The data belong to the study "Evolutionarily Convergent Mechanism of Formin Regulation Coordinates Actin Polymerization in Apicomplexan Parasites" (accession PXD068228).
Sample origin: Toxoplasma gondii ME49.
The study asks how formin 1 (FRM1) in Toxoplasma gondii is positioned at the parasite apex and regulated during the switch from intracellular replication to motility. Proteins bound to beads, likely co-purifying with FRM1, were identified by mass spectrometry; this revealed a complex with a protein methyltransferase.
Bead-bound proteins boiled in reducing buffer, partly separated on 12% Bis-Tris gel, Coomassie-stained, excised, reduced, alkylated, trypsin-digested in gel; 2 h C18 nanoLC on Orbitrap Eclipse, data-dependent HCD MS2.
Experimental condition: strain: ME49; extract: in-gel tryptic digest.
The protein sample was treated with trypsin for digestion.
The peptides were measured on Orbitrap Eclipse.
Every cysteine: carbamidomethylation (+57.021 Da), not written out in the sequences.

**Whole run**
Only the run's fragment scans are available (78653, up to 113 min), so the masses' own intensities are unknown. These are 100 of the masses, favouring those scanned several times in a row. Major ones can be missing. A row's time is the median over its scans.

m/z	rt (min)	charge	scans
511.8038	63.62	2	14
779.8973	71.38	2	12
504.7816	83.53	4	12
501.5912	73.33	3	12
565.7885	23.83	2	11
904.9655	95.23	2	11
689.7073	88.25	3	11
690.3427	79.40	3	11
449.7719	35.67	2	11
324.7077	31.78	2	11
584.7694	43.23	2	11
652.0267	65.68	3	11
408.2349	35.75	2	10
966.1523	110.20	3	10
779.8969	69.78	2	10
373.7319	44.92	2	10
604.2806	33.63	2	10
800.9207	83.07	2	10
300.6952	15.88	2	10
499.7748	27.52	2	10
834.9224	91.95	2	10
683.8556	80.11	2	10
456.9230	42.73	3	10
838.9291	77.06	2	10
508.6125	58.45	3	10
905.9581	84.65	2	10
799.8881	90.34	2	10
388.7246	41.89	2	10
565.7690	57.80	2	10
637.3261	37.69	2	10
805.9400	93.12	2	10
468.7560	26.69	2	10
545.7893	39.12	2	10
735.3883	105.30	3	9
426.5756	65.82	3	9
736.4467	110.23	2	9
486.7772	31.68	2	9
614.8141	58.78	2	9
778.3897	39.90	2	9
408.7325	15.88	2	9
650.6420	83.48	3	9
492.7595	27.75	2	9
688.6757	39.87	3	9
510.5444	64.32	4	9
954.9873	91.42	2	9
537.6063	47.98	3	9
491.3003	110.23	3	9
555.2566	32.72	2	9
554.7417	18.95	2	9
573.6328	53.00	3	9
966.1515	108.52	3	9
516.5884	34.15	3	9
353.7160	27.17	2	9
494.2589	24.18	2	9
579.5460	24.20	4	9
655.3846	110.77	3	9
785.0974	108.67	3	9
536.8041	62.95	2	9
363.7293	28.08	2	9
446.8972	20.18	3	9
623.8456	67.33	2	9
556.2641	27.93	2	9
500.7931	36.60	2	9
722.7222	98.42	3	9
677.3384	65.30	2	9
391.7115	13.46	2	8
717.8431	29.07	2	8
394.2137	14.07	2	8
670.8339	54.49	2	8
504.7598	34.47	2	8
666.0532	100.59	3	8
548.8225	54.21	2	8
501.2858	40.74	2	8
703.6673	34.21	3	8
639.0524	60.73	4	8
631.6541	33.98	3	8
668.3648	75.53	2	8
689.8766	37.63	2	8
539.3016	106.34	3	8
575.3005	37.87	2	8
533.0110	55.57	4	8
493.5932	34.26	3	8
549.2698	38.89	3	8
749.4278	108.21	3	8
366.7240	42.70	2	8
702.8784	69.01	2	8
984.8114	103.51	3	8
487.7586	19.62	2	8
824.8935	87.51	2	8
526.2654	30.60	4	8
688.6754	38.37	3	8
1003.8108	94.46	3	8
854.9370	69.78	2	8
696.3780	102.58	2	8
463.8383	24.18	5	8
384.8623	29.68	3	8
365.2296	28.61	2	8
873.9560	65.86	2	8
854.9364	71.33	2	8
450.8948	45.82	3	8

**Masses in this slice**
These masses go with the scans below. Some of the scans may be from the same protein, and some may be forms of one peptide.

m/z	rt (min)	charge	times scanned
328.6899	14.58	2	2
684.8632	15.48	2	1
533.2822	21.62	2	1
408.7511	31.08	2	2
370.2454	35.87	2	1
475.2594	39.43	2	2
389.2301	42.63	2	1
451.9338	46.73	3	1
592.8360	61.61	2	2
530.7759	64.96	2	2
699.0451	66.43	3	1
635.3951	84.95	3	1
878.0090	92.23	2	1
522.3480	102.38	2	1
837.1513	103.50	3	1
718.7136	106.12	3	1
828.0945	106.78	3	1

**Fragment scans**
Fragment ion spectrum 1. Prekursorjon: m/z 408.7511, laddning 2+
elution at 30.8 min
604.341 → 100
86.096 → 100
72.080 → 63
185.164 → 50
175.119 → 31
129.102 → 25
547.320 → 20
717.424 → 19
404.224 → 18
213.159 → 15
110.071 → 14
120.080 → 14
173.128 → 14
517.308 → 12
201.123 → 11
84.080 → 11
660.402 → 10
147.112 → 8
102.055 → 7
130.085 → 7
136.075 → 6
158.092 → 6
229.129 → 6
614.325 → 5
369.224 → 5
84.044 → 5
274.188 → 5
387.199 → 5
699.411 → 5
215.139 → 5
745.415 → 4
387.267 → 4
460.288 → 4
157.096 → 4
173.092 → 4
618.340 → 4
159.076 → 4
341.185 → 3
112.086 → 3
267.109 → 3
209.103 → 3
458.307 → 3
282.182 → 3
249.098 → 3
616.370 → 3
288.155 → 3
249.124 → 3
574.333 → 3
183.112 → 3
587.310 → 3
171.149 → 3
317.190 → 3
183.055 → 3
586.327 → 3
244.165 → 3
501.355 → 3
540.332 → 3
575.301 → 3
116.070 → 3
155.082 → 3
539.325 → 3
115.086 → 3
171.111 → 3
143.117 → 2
Assignments:
y1 175.119
y3 317.190
y4 404.224
y5 517.308
y6 604.341
y7 717.424
b2 213.159
y1-NH3 158.092
y2-NH3 229.129
y4-NH3 387.199
y6-H2O 586.327
y6-NH3 587.310
y7-H2O 699.411
b3-H2O 282.182
a2 185.164
internal SA 159.076
internal LS-CO 173.128
internal LS-H2O 183.112
internal LS 201.123
internal SLS 288.155
imm V 72.080
imm L/I 86.096
imm R-NH3 112.086
Candidates, best first:
#1 VLSLSAAR, 0.99

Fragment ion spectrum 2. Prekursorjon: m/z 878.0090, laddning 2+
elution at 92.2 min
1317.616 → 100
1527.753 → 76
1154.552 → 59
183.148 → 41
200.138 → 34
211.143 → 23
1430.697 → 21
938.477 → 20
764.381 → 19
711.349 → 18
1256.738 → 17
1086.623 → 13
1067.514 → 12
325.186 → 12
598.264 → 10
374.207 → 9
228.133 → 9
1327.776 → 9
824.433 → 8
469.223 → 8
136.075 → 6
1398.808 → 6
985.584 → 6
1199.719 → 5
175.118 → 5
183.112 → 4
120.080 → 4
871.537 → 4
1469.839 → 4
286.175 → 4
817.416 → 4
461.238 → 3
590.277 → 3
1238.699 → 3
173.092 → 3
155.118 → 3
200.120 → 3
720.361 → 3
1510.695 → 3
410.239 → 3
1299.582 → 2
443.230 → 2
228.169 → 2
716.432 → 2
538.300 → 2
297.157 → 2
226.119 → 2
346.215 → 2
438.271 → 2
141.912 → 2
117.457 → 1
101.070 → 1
Assignments:
y1 175.118
y9 871.537
y10 985.584
y11 1086.623
y12 1199.719
y13 1256.738
y14 1327.776
y15 1398.808
y16 1469.839
b2 173.092
b3 286.175
y13-H2O 1238.699
b5-H2O 410.239
b7-H2O 538.300
Candidates, best first:
#1 TALAAAGLTNTGALIAGLR, 0.90

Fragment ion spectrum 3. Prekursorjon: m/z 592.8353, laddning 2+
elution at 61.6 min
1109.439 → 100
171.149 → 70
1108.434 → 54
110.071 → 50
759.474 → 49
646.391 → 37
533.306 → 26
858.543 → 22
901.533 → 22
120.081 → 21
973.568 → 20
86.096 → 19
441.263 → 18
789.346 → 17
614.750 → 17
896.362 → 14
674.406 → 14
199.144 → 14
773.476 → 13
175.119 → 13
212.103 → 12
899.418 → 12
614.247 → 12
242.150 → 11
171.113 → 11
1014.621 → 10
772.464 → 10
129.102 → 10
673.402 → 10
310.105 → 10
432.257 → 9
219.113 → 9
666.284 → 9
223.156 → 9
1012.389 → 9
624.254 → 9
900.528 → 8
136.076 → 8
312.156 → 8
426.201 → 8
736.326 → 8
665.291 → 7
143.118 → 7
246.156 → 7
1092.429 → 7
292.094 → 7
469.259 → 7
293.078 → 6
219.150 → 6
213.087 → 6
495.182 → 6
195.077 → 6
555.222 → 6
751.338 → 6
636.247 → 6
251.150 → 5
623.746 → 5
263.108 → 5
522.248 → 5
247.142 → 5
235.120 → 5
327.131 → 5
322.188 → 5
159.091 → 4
Assignments:
y1 175.119
y4 432.257
y5 533.306
y6 646.391
y7 759.474
y8 858.543
y9 973.568
b2 212.103
b3 327.131
b4 426.201
b2-NH3 195.077
b3-NH3 310.105
internal PDV 312.156
imm L/I 86.096
Candidates, best first:
#1 NPDVLLTTVGR, 0.99
Another precursor seems to contribute: VVFALHPDCAGICCR (3+, m/z 592.28): b2 199.144, y3 495.182, y5 665.291, y6 736.326, y9 1108.434

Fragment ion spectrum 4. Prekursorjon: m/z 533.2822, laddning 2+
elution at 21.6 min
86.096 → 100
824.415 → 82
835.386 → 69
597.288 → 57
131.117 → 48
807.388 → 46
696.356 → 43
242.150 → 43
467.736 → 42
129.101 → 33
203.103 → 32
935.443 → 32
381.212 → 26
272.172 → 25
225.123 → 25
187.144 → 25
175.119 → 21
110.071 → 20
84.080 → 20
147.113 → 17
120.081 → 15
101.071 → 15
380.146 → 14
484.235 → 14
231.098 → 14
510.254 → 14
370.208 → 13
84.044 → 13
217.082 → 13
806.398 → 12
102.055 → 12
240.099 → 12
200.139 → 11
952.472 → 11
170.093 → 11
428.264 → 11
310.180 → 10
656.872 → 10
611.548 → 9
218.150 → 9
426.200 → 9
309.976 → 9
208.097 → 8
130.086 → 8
Assignments:
y1 147.113
y2 218.150
y3 381.212
y4 510.254
y5 597.288
y6 696.356
y7 824.415
y8 952.472
b2 242.150
b3 370.208
y1-H2O 129.101
y1-NH3 130.086
y2-H2O 200.139
y7-H2O 806.398
y7-NH3 807.388
y8-NH3 935.443
y8-H2O²⁺ 467.736
b2-NH3 225.123
internal SE 217.082
internal SEY 380.146
imm E-H2O 84.044
imm K-NH3 84.080
imm L/I 86.096
imm Q 101.071
imm E 102.055
Candidates, best first:
#1 LQQVSEYAK, 0.99

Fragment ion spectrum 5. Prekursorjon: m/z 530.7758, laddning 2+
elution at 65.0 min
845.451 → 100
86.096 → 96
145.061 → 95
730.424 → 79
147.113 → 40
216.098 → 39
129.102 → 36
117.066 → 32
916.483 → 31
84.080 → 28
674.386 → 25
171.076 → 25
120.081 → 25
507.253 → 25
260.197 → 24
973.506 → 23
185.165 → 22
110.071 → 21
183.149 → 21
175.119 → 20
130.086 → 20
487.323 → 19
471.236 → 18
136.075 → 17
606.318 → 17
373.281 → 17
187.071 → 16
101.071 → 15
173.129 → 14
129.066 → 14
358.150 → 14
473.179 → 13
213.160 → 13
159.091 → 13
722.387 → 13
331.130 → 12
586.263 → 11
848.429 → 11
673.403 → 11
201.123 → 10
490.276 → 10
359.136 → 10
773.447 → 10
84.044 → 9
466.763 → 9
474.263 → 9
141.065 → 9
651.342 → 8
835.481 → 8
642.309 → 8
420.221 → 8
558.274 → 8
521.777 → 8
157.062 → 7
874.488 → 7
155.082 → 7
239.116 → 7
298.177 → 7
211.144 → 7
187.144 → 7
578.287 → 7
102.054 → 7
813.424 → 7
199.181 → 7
Assignments:
y1 147.113
y2 260.197
y3 373.281
y4 487.323
y5 673.403
y6 730.424
y7 845.451
y8 916.483
y9 973.506
b2 145.061
b3 216.098
y1-H2O 129.102
y1-NH3 130.086
a2 117.066
internal GA-CO 101.071
internal GA 129.066
internal AD 187.071
internal GWN 358.150
internal DGW 359.136
internal GWNL 471.236
internal DGWN 473.179
imm K-NH3 84.080
imm L/I 86.096
imm W 159.091
Candidates, best first:
#1 SGADGWNLLK, 0.99

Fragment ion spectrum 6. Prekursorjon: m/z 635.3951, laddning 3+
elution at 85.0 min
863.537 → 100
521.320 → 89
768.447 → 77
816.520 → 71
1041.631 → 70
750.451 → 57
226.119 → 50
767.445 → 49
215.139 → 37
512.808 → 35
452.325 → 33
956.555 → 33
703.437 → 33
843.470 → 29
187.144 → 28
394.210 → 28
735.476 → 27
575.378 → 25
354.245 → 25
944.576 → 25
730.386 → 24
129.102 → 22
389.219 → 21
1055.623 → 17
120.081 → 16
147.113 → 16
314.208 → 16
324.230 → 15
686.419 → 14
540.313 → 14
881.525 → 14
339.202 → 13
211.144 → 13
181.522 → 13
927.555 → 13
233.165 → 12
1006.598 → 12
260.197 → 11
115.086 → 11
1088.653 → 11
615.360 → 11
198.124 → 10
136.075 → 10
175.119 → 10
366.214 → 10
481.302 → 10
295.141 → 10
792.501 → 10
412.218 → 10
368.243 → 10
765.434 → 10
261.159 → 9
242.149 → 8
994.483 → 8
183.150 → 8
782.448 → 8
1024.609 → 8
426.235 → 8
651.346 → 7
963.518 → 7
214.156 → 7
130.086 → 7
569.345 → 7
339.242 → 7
Assignments:
y1 147.113
y2 260.197
y3²⁺ 187.144
y5 575.378
y6 703.437
y7 816.520
y8 944.576
y9 1041.631
y9²⁺ 521.320
b3 226.119
b5 412.218
b6 540.313
b8 750.451
b9 863.537
b11 1088.653
y1-H2O 129.102
y1-NH3 130.086
y8-NH3 927.555
y9-NH3 1024.609
y9-NH3²⁺ 512.808
y10-NH3²⁺ 569.345
b4-H2O 295.141
b5-H2O 394.210
a3 198.124
internal PL-CO 183.150
internal PL 211.144
internal QL-CO 214.156
internal TL 215.139
internal QL 242.149
internal PLL 324.230
internal LPQ 339.202
internal KPL 339.242
internal KPLL 452.325
Candidates, best first:
#1 AGPSVKPLLPQLQTTLLK, 0.90

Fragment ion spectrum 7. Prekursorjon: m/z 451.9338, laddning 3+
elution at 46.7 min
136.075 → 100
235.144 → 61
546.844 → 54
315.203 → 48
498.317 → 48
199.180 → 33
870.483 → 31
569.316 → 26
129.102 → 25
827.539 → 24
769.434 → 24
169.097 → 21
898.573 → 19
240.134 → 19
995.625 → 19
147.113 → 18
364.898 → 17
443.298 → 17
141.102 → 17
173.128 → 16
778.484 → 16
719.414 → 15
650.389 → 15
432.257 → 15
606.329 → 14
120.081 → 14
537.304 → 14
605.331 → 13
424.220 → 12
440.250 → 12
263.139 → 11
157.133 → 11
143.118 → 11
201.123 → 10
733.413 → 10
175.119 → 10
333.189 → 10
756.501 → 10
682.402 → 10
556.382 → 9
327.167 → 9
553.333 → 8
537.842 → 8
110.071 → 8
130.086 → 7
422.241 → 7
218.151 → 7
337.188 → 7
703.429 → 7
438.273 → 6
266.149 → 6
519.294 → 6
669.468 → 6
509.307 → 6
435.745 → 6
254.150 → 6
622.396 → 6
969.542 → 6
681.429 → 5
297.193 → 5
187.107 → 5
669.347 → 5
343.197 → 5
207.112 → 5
Assignments:
y1 175.119
y3 333.189
y4 432.257
y5 569.316
y6 682.402
y7 769.434
y8 870.483
y8²⁺ 435.745
y9 969.542
a2 199.180
imm H 110.071
Candidates, best first:
#1 IIGTVTSLHVSAR, 0.99
Another precursor seems to contribute: VYPPAASLIKPAK (3+, m/z 452.27): y1 147.113, y2 218.151, b2 263.139, y3 315.203, y4 443.298, y5 556.382, y6 669.468, y7 756.501, y8 827.539, y9 898.573, y10 995.625

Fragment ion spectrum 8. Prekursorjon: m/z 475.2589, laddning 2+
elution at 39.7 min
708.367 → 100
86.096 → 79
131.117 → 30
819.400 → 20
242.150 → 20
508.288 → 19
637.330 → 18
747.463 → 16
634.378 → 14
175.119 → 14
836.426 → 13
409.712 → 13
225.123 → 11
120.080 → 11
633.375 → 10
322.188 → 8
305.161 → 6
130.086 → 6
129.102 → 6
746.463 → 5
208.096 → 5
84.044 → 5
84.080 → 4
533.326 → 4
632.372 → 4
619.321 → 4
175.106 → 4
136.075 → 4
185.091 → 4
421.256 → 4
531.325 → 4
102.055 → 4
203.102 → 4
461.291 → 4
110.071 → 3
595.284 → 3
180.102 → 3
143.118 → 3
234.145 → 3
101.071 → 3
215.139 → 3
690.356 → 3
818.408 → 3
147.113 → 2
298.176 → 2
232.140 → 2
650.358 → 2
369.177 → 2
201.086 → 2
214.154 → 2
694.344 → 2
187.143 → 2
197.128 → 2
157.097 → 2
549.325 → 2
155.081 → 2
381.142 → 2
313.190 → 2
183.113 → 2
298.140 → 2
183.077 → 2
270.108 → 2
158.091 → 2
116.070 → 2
Assignments:
y1 175.119
y2 322.188
y3 421.256
y4 508.288
y5 637.330
y6 708.367
y7 836.426
b2 242.150
b3 313.190
y1-NH3 158.091
y2-NH3 305.161
y5-H2O 619.321
y6-H2O 690.356
y7-H2O 818.408
y7-NH3 819.400
y7-H2O²⁺ 409.712
b2-NH3 225.123
a2 214.154
internal AE-H2O 183.077
internal AE 201.086
imm E-H2O 84.044
imm L/I 86.096
imm Q 101.071
imm E 102.055
imm F 120.080
Candidates, best first:
#1 LQAESVFR, 0.99

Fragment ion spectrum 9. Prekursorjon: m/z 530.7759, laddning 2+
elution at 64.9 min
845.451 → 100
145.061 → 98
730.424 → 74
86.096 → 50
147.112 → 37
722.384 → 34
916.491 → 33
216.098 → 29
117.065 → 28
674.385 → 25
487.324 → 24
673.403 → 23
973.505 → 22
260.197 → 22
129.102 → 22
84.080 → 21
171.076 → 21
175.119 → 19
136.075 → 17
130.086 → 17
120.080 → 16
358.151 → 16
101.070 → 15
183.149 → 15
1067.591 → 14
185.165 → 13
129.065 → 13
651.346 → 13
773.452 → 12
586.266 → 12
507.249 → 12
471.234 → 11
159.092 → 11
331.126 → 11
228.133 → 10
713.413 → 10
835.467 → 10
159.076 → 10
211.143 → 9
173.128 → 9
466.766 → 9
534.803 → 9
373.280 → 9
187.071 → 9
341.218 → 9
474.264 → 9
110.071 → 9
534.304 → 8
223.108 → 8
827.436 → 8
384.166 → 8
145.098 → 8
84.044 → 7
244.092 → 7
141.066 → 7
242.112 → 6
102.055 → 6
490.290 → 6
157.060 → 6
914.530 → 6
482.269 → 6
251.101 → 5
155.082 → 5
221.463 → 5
The same precursor as scan 5 and at about the same time. The peaks in common include that scan's y2, y3, y4, y5, y6, y7, y8 and y9.
Assignments:
y1 147.112
y2 260.197
y3 373.280
y4 487.324
y5 673.403
y6 730.424
y7 845.451
y8 916.491
y9 973.505
b2 145.061
b3 216.098
b4 331.126
y1-H2O 129.102
y1-NH3 130.086
y7-H2O 827.436
a2 117.065
internal GA-CO 101.070
internal GA 129.065
internal AD-CO 159.076
internal AD 187.071
internal NL 228.133
internal GAD 244.092
internal NLL 341.218
internal GWN 358.151
internal GWNL 471.234
imm K-NH3 84.080
imm L/I 86.096
imm W 159.092
Candidates, best first:
#1 SGADGWNLLK, 0.99

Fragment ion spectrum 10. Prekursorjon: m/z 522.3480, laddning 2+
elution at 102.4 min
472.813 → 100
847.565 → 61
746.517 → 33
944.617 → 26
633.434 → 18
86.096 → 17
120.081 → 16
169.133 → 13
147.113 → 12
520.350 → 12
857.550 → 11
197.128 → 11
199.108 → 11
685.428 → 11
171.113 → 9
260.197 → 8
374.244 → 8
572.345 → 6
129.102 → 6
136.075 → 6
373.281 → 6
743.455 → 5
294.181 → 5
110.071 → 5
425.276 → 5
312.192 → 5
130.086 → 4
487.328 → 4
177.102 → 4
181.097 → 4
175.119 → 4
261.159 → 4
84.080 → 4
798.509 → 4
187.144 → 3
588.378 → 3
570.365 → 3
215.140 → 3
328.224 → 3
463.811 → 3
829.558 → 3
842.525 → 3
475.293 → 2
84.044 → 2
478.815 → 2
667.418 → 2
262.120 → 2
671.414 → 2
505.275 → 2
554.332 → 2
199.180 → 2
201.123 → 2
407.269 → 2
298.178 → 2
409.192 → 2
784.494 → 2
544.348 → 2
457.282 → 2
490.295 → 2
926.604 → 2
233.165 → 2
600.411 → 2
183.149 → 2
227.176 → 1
Assignments:
y1 147.113
y2 260.197
y3 373.281
y4 520.350
y5 633.434
y6 746.517
y7 847.565
y8 944.617
y8²⁺ 472.813
b2 197.128
b3 298.178
b6 671.414
b7 784.494
y1-H2O 129.102
y1-NH3 130.086
y7-H2O 829.558
y8-H2O 926.604
y8-H2O²⁺ 463.811
a2 169.133
internal PT-CO 171.113
internal PT-H2O 181.097
internal TL-CO 187.144
internal PT 199.108
internal LL-CO 199.180
internal TL 215.140
internal LL 227.176
internal LF-CO 233.165
internal LF 261.159
internal PTL-H2O 294.181
internal PTL 312.192
internal TLL 328.224
internal LLF 374.244
internal PTLL 425.276
internal TLLF 475.293
internal LLFL 487.328
internal PTLLF 572.345
internal PTLLFL 685.428
imm K-NH3 84.080
imm L/I 86.096
imm F 120.081
Candidates, best first:
#1 VPTLLFLLK, 0.99

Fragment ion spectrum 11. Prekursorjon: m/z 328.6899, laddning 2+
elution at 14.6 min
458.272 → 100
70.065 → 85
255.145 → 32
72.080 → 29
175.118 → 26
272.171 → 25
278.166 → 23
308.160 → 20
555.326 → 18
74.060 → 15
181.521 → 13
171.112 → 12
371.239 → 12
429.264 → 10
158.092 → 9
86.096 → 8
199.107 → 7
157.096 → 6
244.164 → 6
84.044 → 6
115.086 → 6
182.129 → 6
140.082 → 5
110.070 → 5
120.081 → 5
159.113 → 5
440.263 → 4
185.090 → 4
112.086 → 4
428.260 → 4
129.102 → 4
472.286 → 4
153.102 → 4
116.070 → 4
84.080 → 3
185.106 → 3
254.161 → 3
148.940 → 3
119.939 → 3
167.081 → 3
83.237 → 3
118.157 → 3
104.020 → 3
Assignments:
b2 171.112
y1-H2O 129.102
b2-H2O 153.102
imm P 70.065
imm K-NH3 84.080
imm L/I 86.096
Candidates, best first:
#1 GLPANGK, 0.60
#2 something unlisted, 0.40

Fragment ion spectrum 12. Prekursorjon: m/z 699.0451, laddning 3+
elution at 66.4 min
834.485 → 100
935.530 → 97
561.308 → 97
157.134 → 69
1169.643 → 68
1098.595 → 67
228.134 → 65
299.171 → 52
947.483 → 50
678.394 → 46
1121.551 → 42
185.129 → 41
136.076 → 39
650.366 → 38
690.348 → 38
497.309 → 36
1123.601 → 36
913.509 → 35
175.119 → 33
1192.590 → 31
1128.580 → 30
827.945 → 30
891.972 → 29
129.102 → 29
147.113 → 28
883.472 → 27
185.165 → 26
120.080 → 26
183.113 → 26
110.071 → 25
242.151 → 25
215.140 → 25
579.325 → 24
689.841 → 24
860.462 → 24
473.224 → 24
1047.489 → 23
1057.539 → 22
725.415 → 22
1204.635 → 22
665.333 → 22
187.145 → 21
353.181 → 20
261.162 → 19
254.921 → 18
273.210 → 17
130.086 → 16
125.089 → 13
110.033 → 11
Assignments:
y1 147.113
y5 561.308
y6 690.348
y8 860.462
y9 947.483
y11 1121.551
y12 1192.590
y13²⁺ 665.333
y16²⁺ 827.945
y17²⁺ 891.972
b2 185.129
y1-H2O 129.102
y1-NH3 130.086
y5-CH4SO 497.309
y7-CH4SO 725.415
a2 157.134
imm H 110.071
Candidates, best first:
#1 ALQQLVLHASSSAVEPM[Oxidation]AVK, 0.99

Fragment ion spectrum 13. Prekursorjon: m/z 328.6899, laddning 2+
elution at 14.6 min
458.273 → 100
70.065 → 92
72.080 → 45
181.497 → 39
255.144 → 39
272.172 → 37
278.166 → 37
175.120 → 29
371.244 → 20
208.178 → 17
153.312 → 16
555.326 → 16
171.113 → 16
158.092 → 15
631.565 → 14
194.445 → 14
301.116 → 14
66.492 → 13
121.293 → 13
Assignments:
b2 171.113
imm P 70.065
Candidates, best first:
#1 GLPANGK, 0.60
#2 something unlisted, 0.40

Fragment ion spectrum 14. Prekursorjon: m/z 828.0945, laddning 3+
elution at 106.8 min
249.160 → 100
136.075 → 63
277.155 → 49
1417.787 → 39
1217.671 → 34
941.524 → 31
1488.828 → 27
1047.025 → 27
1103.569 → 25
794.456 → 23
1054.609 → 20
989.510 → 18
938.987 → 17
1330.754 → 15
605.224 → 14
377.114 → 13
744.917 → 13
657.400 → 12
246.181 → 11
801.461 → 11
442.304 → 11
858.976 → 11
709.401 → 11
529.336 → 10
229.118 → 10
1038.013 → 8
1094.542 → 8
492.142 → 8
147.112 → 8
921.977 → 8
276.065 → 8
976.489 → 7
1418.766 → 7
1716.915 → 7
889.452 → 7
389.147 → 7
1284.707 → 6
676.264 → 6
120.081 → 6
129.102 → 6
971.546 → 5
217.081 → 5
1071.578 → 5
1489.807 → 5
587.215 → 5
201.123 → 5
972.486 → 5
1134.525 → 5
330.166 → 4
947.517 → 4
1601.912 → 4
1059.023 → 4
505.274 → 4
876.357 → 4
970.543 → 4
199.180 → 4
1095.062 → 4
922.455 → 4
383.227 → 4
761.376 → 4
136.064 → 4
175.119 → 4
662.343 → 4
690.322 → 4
Assignments:
y1 147.112
y2 246.181
y4 442.304
y5 529.336
y6 657.400
y7 794.456
y8 941.524
y9 1054.609
y10 1217.671
y11 1330.754
y12 1417.787
y12²⁺ 709.401
y13 1488.828
y13²⁺ 744.917
y14 1601.912
y14²⁺ 801.461
y15²⁺ 858.976
y16²⁺ 938.987
y17²⁺ 989.510
y18²⁺ 1047.025
y19²⁺ 1103.569
b2 277.155
b4 505.274
y1-H2O 129.102
y18-H2O²⁺ 1038.013
y19-NH3²⁺ 1095.062
b10-H2O 1134.525
a2 249.160
internal SL 201.123
internal DT 217.081
internal LD 229.118
internal CD 276.065
internal LDT 330.166
internal DTC 377.114
internal SPVV 383.227
internal DTCD 492.142
imm F 120.081
imm Y 136.075
Candidates, best first:
#1 YLLDTCDLASLYLFHQSPVVK, 0.99

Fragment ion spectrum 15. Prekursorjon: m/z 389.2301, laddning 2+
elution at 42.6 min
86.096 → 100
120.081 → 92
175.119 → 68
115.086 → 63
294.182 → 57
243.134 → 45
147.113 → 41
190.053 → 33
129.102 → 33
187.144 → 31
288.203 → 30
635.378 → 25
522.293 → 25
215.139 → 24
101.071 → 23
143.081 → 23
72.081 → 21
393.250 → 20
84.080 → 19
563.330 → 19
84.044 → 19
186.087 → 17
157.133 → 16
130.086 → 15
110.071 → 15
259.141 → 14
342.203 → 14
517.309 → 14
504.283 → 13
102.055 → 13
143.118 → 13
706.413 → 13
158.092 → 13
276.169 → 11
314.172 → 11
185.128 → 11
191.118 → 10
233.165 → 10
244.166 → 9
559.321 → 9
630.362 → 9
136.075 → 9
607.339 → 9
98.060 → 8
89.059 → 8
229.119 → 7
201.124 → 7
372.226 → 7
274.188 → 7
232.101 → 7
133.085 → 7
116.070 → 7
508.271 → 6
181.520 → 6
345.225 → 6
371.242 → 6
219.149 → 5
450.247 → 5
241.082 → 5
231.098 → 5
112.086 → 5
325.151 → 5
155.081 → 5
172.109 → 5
Assignments:
y1 147.113
y2 294.182
y3 393.250
y4 522.293
y5 635.378
y6 706.413
b2 143.081
y1-H2O 129.102
y1-NH3 130.086
y2-H2O 276.169
y4-H2O 504.283
a2 115.086
internal AL-CO 157.133
internal AL 185.128
internal EV-CO 201.124
internal LE-CO 215.139
internal EV 229.119
internal LE 243.134
internal ALE 314.172
internal LEV 342.203
imm V 72.081
imm E-H2O 84.044
imm K-NH3 84.080
imm L/I 86.096
imm E 102.055
imm F 120.081
Candidates, best first:
#1 AALEVFK, 0.99

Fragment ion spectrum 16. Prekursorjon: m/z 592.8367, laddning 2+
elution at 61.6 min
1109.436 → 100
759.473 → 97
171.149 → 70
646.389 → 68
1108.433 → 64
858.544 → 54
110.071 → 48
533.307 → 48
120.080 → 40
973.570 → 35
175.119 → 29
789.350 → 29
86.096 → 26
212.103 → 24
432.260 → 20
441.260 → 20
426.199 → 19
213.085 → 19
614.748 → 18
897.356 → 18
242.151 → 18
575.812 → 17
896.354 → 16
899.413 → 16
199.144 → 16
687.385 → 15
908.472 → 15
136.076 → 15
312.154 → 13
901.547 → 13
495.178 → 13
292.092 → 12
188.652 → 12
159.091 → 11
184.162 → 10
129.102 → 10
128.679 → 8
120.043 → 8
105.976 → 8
The same precursor as scan 3 and at about the same time. The peaks in common include scan 3's b4, y1, y4, y5, y6, y7, y8 and y9.
Assignments:
y1 175.119
y4 432.260
y5 533.307
y6 646.389
y7 759.473
y8 858.544
y9 973.570
b2 212.103
b4 426.199
internal PDV 312.154
imm L/I 86.096
Candidates, best first:
#1 NPDVLLTTVGR, 0.99

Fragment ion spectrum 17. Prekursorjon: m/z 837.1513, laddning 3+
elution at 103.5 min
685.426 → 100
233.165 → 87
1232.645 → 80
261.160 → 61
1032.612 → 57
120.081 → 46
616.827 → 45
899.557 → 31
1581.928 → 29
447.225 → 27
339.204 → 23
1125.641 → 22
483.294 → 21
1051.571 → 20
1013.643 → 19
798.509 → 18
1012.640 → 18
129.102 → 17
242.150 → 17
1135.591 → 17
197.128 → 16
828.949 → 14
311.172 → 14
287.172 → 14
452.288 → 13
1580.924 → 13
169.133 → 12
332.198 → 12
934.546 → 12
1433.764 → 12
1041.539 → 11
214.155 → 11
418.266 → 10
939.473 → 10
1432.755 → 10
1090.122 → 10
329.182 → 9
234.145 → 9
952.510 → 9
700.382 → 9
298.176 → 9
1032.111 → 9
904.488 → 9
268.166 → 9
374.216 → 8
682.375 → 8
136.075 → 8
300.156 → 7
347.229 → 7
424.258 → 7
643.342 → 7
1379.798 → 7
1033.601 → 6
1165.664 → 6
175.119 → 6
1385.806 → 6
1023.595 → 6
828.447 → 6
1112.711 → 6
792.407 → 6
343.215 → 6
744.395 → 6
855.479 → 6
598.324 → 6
Assignments:
y2 234.145
y3 347.229
y4 418.266
y7 685.426
y7²⁺ 343.215
y8 798.509
y9 899.557
y10 1012.640
y16 1580.924
y21²⁺ 1032.111
b2 261.160
b3 332.198
b4 447.225
b6 643.342
b7 744.395
b11 1125.641
y1-H2O 129.102
y21-NH3²⁺ 1023.595
a2 233.165
internal PV-CO 169.133
internal PV 197.128
internal GLA 242.150
internal LPG 268.166
internal TGK 287.172
internal PVT 298.176
internal LAD 300.156
internal PGLA 339.204
internal PGLAI 452.288
internal PVTGK 483.294
imm F 120.081
y10 isotope 1013.643
Candidates, best first:
#1 FLADPVTGKPVGSEVLTLPGLAISK, 0.99

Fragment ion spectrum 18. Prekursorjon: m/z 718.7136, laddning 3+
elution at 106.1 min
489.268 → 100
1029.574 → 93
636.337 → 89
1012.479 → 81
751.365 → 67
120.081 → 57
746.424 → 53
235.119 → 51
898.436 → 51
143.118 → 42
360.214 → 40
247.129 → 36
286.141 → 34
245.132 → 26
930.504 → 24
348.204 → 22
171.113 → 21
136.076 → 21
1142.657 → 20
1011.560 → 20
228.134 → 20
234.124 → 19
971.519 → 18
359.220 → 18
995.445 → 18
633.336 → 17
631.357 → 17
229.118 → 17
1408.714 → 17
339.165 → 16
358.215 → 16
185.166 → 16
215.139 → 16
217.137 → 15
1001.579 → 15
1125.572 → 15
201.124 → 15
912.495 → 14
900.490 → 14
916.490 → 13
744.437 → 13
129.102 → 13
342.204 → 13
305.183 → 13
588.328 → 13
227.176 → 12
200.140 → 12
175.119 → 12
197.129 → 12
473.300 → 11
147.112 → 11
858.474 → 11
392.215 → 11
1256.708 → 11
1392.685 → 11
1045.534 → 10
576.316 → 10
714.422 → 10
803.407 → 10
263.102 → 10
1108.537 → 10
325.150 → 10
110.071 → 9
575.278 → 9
Assignments:
y1 147.112
y3 305.183
y4 392.215
y5 489.268
y6 636.337
y7 751.365
y8 898.436
y9 1012.479
y10 1125.572
y13 1408.714
b2 171.113
b3 286.141
b6 633.336
b7 746.424
b9 930.504
b10 1029.574
b11 1142.657
b12 1256.708
y1-H2O 129.102
y2-H2O 200.140
y2-NH3 201.124
y9-NH3 995.445
y10-NH3 1108.537
b9-H2O 912.495
b10-H2O 1011.560
a2 143.118
a10 1001.579
internal IN 228.134
internal LD 229.118
internal PH 235.119
internal FD 263.102
internal LDI 342.204
internal IPH 348.204
internal PHLPSV 631.357
imm H 110.071
imm F 120.081
Candidates, best first:
#1 GLDIPHLPSVINFDFPSSAK, 0.99

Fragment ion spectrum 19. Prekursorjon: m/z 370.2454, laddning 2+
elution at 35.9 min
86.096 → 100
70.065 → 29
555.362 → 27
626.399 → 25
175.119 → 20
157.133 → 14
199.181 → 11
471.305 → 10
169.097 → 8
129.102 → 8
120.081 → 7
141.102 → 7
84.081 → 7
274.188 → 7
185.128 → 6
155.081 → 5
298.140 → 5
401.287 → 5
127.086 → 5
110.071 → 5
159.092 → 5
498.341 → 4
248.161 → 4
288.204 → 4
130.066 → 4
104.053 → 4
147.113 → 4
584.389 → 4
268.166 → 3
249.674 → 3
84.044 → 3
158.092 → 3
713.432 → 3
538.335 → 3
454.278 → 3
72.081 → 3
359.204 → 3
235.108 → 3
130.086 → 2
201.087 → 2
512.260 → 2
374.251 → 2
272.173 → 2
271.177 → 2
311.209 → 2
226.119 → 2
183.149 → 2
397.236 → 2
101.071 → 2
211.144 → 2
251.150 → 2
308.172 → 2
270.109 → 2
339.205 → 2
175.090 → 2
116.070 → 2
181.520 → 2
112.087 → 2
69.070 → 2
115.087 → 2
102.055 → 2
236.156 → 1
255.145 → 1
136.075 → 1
Assignments:
y1 175.119
y2 288.204
y3 401.287
y4 498.341
y4²⁺ 249.674
y5 555.362
y6 626.399
b2 185.128
b4 339.205
y1-NH3 158.092
y2-NH3 271.177
y5-NH3 538.335
a2 157.133
a4 311.209
internal GP-CO 127.086
internal GP 155.081
internal PL-CO 183.149
internal PL 211.144
internal AGP 226.119
internal GPL 268.166
imm P 70.065
imm L/I 86.096
imm R-NH3 112.087
Candidates, best first:
#1 LAGPLIR, 0.99

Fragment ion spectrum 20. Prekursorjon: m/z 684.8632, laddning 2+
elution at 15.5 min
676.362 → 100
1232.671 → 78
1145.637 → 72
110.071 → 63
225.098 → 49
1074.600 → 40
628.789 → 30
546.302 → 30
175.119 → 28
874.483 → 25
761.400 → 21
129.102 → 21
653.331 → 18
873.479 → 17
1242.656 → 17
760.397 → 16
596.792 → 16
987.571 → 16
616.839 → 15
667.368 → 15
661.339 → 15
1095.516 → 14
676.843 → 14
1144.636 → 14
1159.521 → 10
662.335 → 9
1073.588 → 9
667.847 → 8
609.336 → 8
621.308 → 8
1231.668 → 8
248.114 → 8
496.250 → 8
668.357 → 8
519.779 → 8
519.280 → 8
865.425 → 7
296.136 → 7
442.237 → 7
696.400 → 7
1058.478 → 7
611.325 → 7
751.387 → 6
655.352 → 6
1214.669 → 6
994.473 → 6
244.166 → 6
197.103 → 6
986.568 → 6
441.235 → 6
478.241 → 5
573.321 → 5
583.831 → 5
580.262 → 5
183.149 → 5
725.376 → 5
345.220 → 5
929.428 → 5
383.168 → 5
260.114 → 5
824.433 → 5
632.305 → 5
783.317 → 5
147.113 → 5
Assignments:
y1 175.119
y4 546.302
y6 760.397
y7 873.479
y8 986.568
y9 1073.588
y10 1144.636
y11 1231.668
b2 225.098
b3 296.136
b4 383.168
b5 496.250
b6 609.336
b5-H2O 478.241
a2 197.103
imm H 110.071
Candidates, best first:
#1 HSASLLVDKNER, 0.99

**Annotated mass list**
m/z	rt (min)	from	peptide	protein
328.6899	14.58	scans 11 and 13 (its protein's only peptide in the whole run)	GLPANGK (uncertain)	Uncharacterized protein (S8F8Q9), if the peptide is right (rests on one peptide)
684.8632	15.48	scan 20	HSASLLVDKNER	GCN1, putative (S8GK91)
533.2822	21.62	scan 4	LQQVSEYAK	GCN1, putative (S8GK91)
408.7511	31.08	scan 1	VLSLSAAR	DEAD/DEAH box helicase domain-containing protein (S8GUV1)
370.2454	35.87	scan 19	LAGPLIR	GCN1, putative (S8GK91)
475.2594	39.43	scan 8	LQAESVFR	GCN1, putative (S8GK91)
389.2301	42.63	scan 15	AALEVFK	GCN1, putative (S8GK91)
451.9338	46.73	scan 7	IIGTVTSLHVSAR	GCN1, putative (S8GK91)
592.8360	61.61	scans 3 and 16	NPDVLLTTVGR	DEAD/DEAH box helicase domain-containing protein (S8GUV1)
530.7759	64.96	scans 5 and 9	SGADGWNLLK	GCN1, putative (S8GK91)
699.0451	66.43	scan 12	ALQQLVLHASSSAVEPM[Oxidation]AVK	GCN1, putative (S8GK91)
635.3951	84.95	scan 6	AGPSVKPLLPQLQTTLLK	GCN1, putative (S8GK91)
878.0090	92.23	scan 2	TALAAAGLTNTGALIAGLR	GCN1, putative (S8GK91)
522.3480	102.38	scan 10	VPTLLFLLK	DEAD/DEAH box helicase domain-containing protein (S8GUV1)
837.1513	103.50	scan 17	FLADPVTGKPVGSEVLTLPGLAISK	GCN1, putative (S8GK91)
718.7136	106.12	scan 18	GLDIPHLPSVINFDFPSSAK	DEAD/DEAH box helicase domain-containing protein (S8GUV1)
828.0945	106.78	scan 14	YLLDTCDLASLYLFHQSPVVK	GCN1, putative (S8GK91)

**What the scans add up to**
- Scans 1, 3, 10, 16 and 18: 4 peptides of DEAD/DEAH box helicase domain-containing protein (TGME49_208540, S8GUV1). These scans cover residues 145-155, 164-171, 253-261 and 330-349 of its 1043 residues.
- Scans 2, 4, 5, 6, 7, 8, 9, 12, 14, 15, 17, 19 and 20: 12 peptides of GCN1, putative (TGME49_231480, S8GK91). These scans cover residues 2909-2933, 2995-3021, 3046-3063, 3079-3091, 3211-3220, 3246-3252, 3277-3295, 3303-3343 and 3376-3384 of its 3416 residues.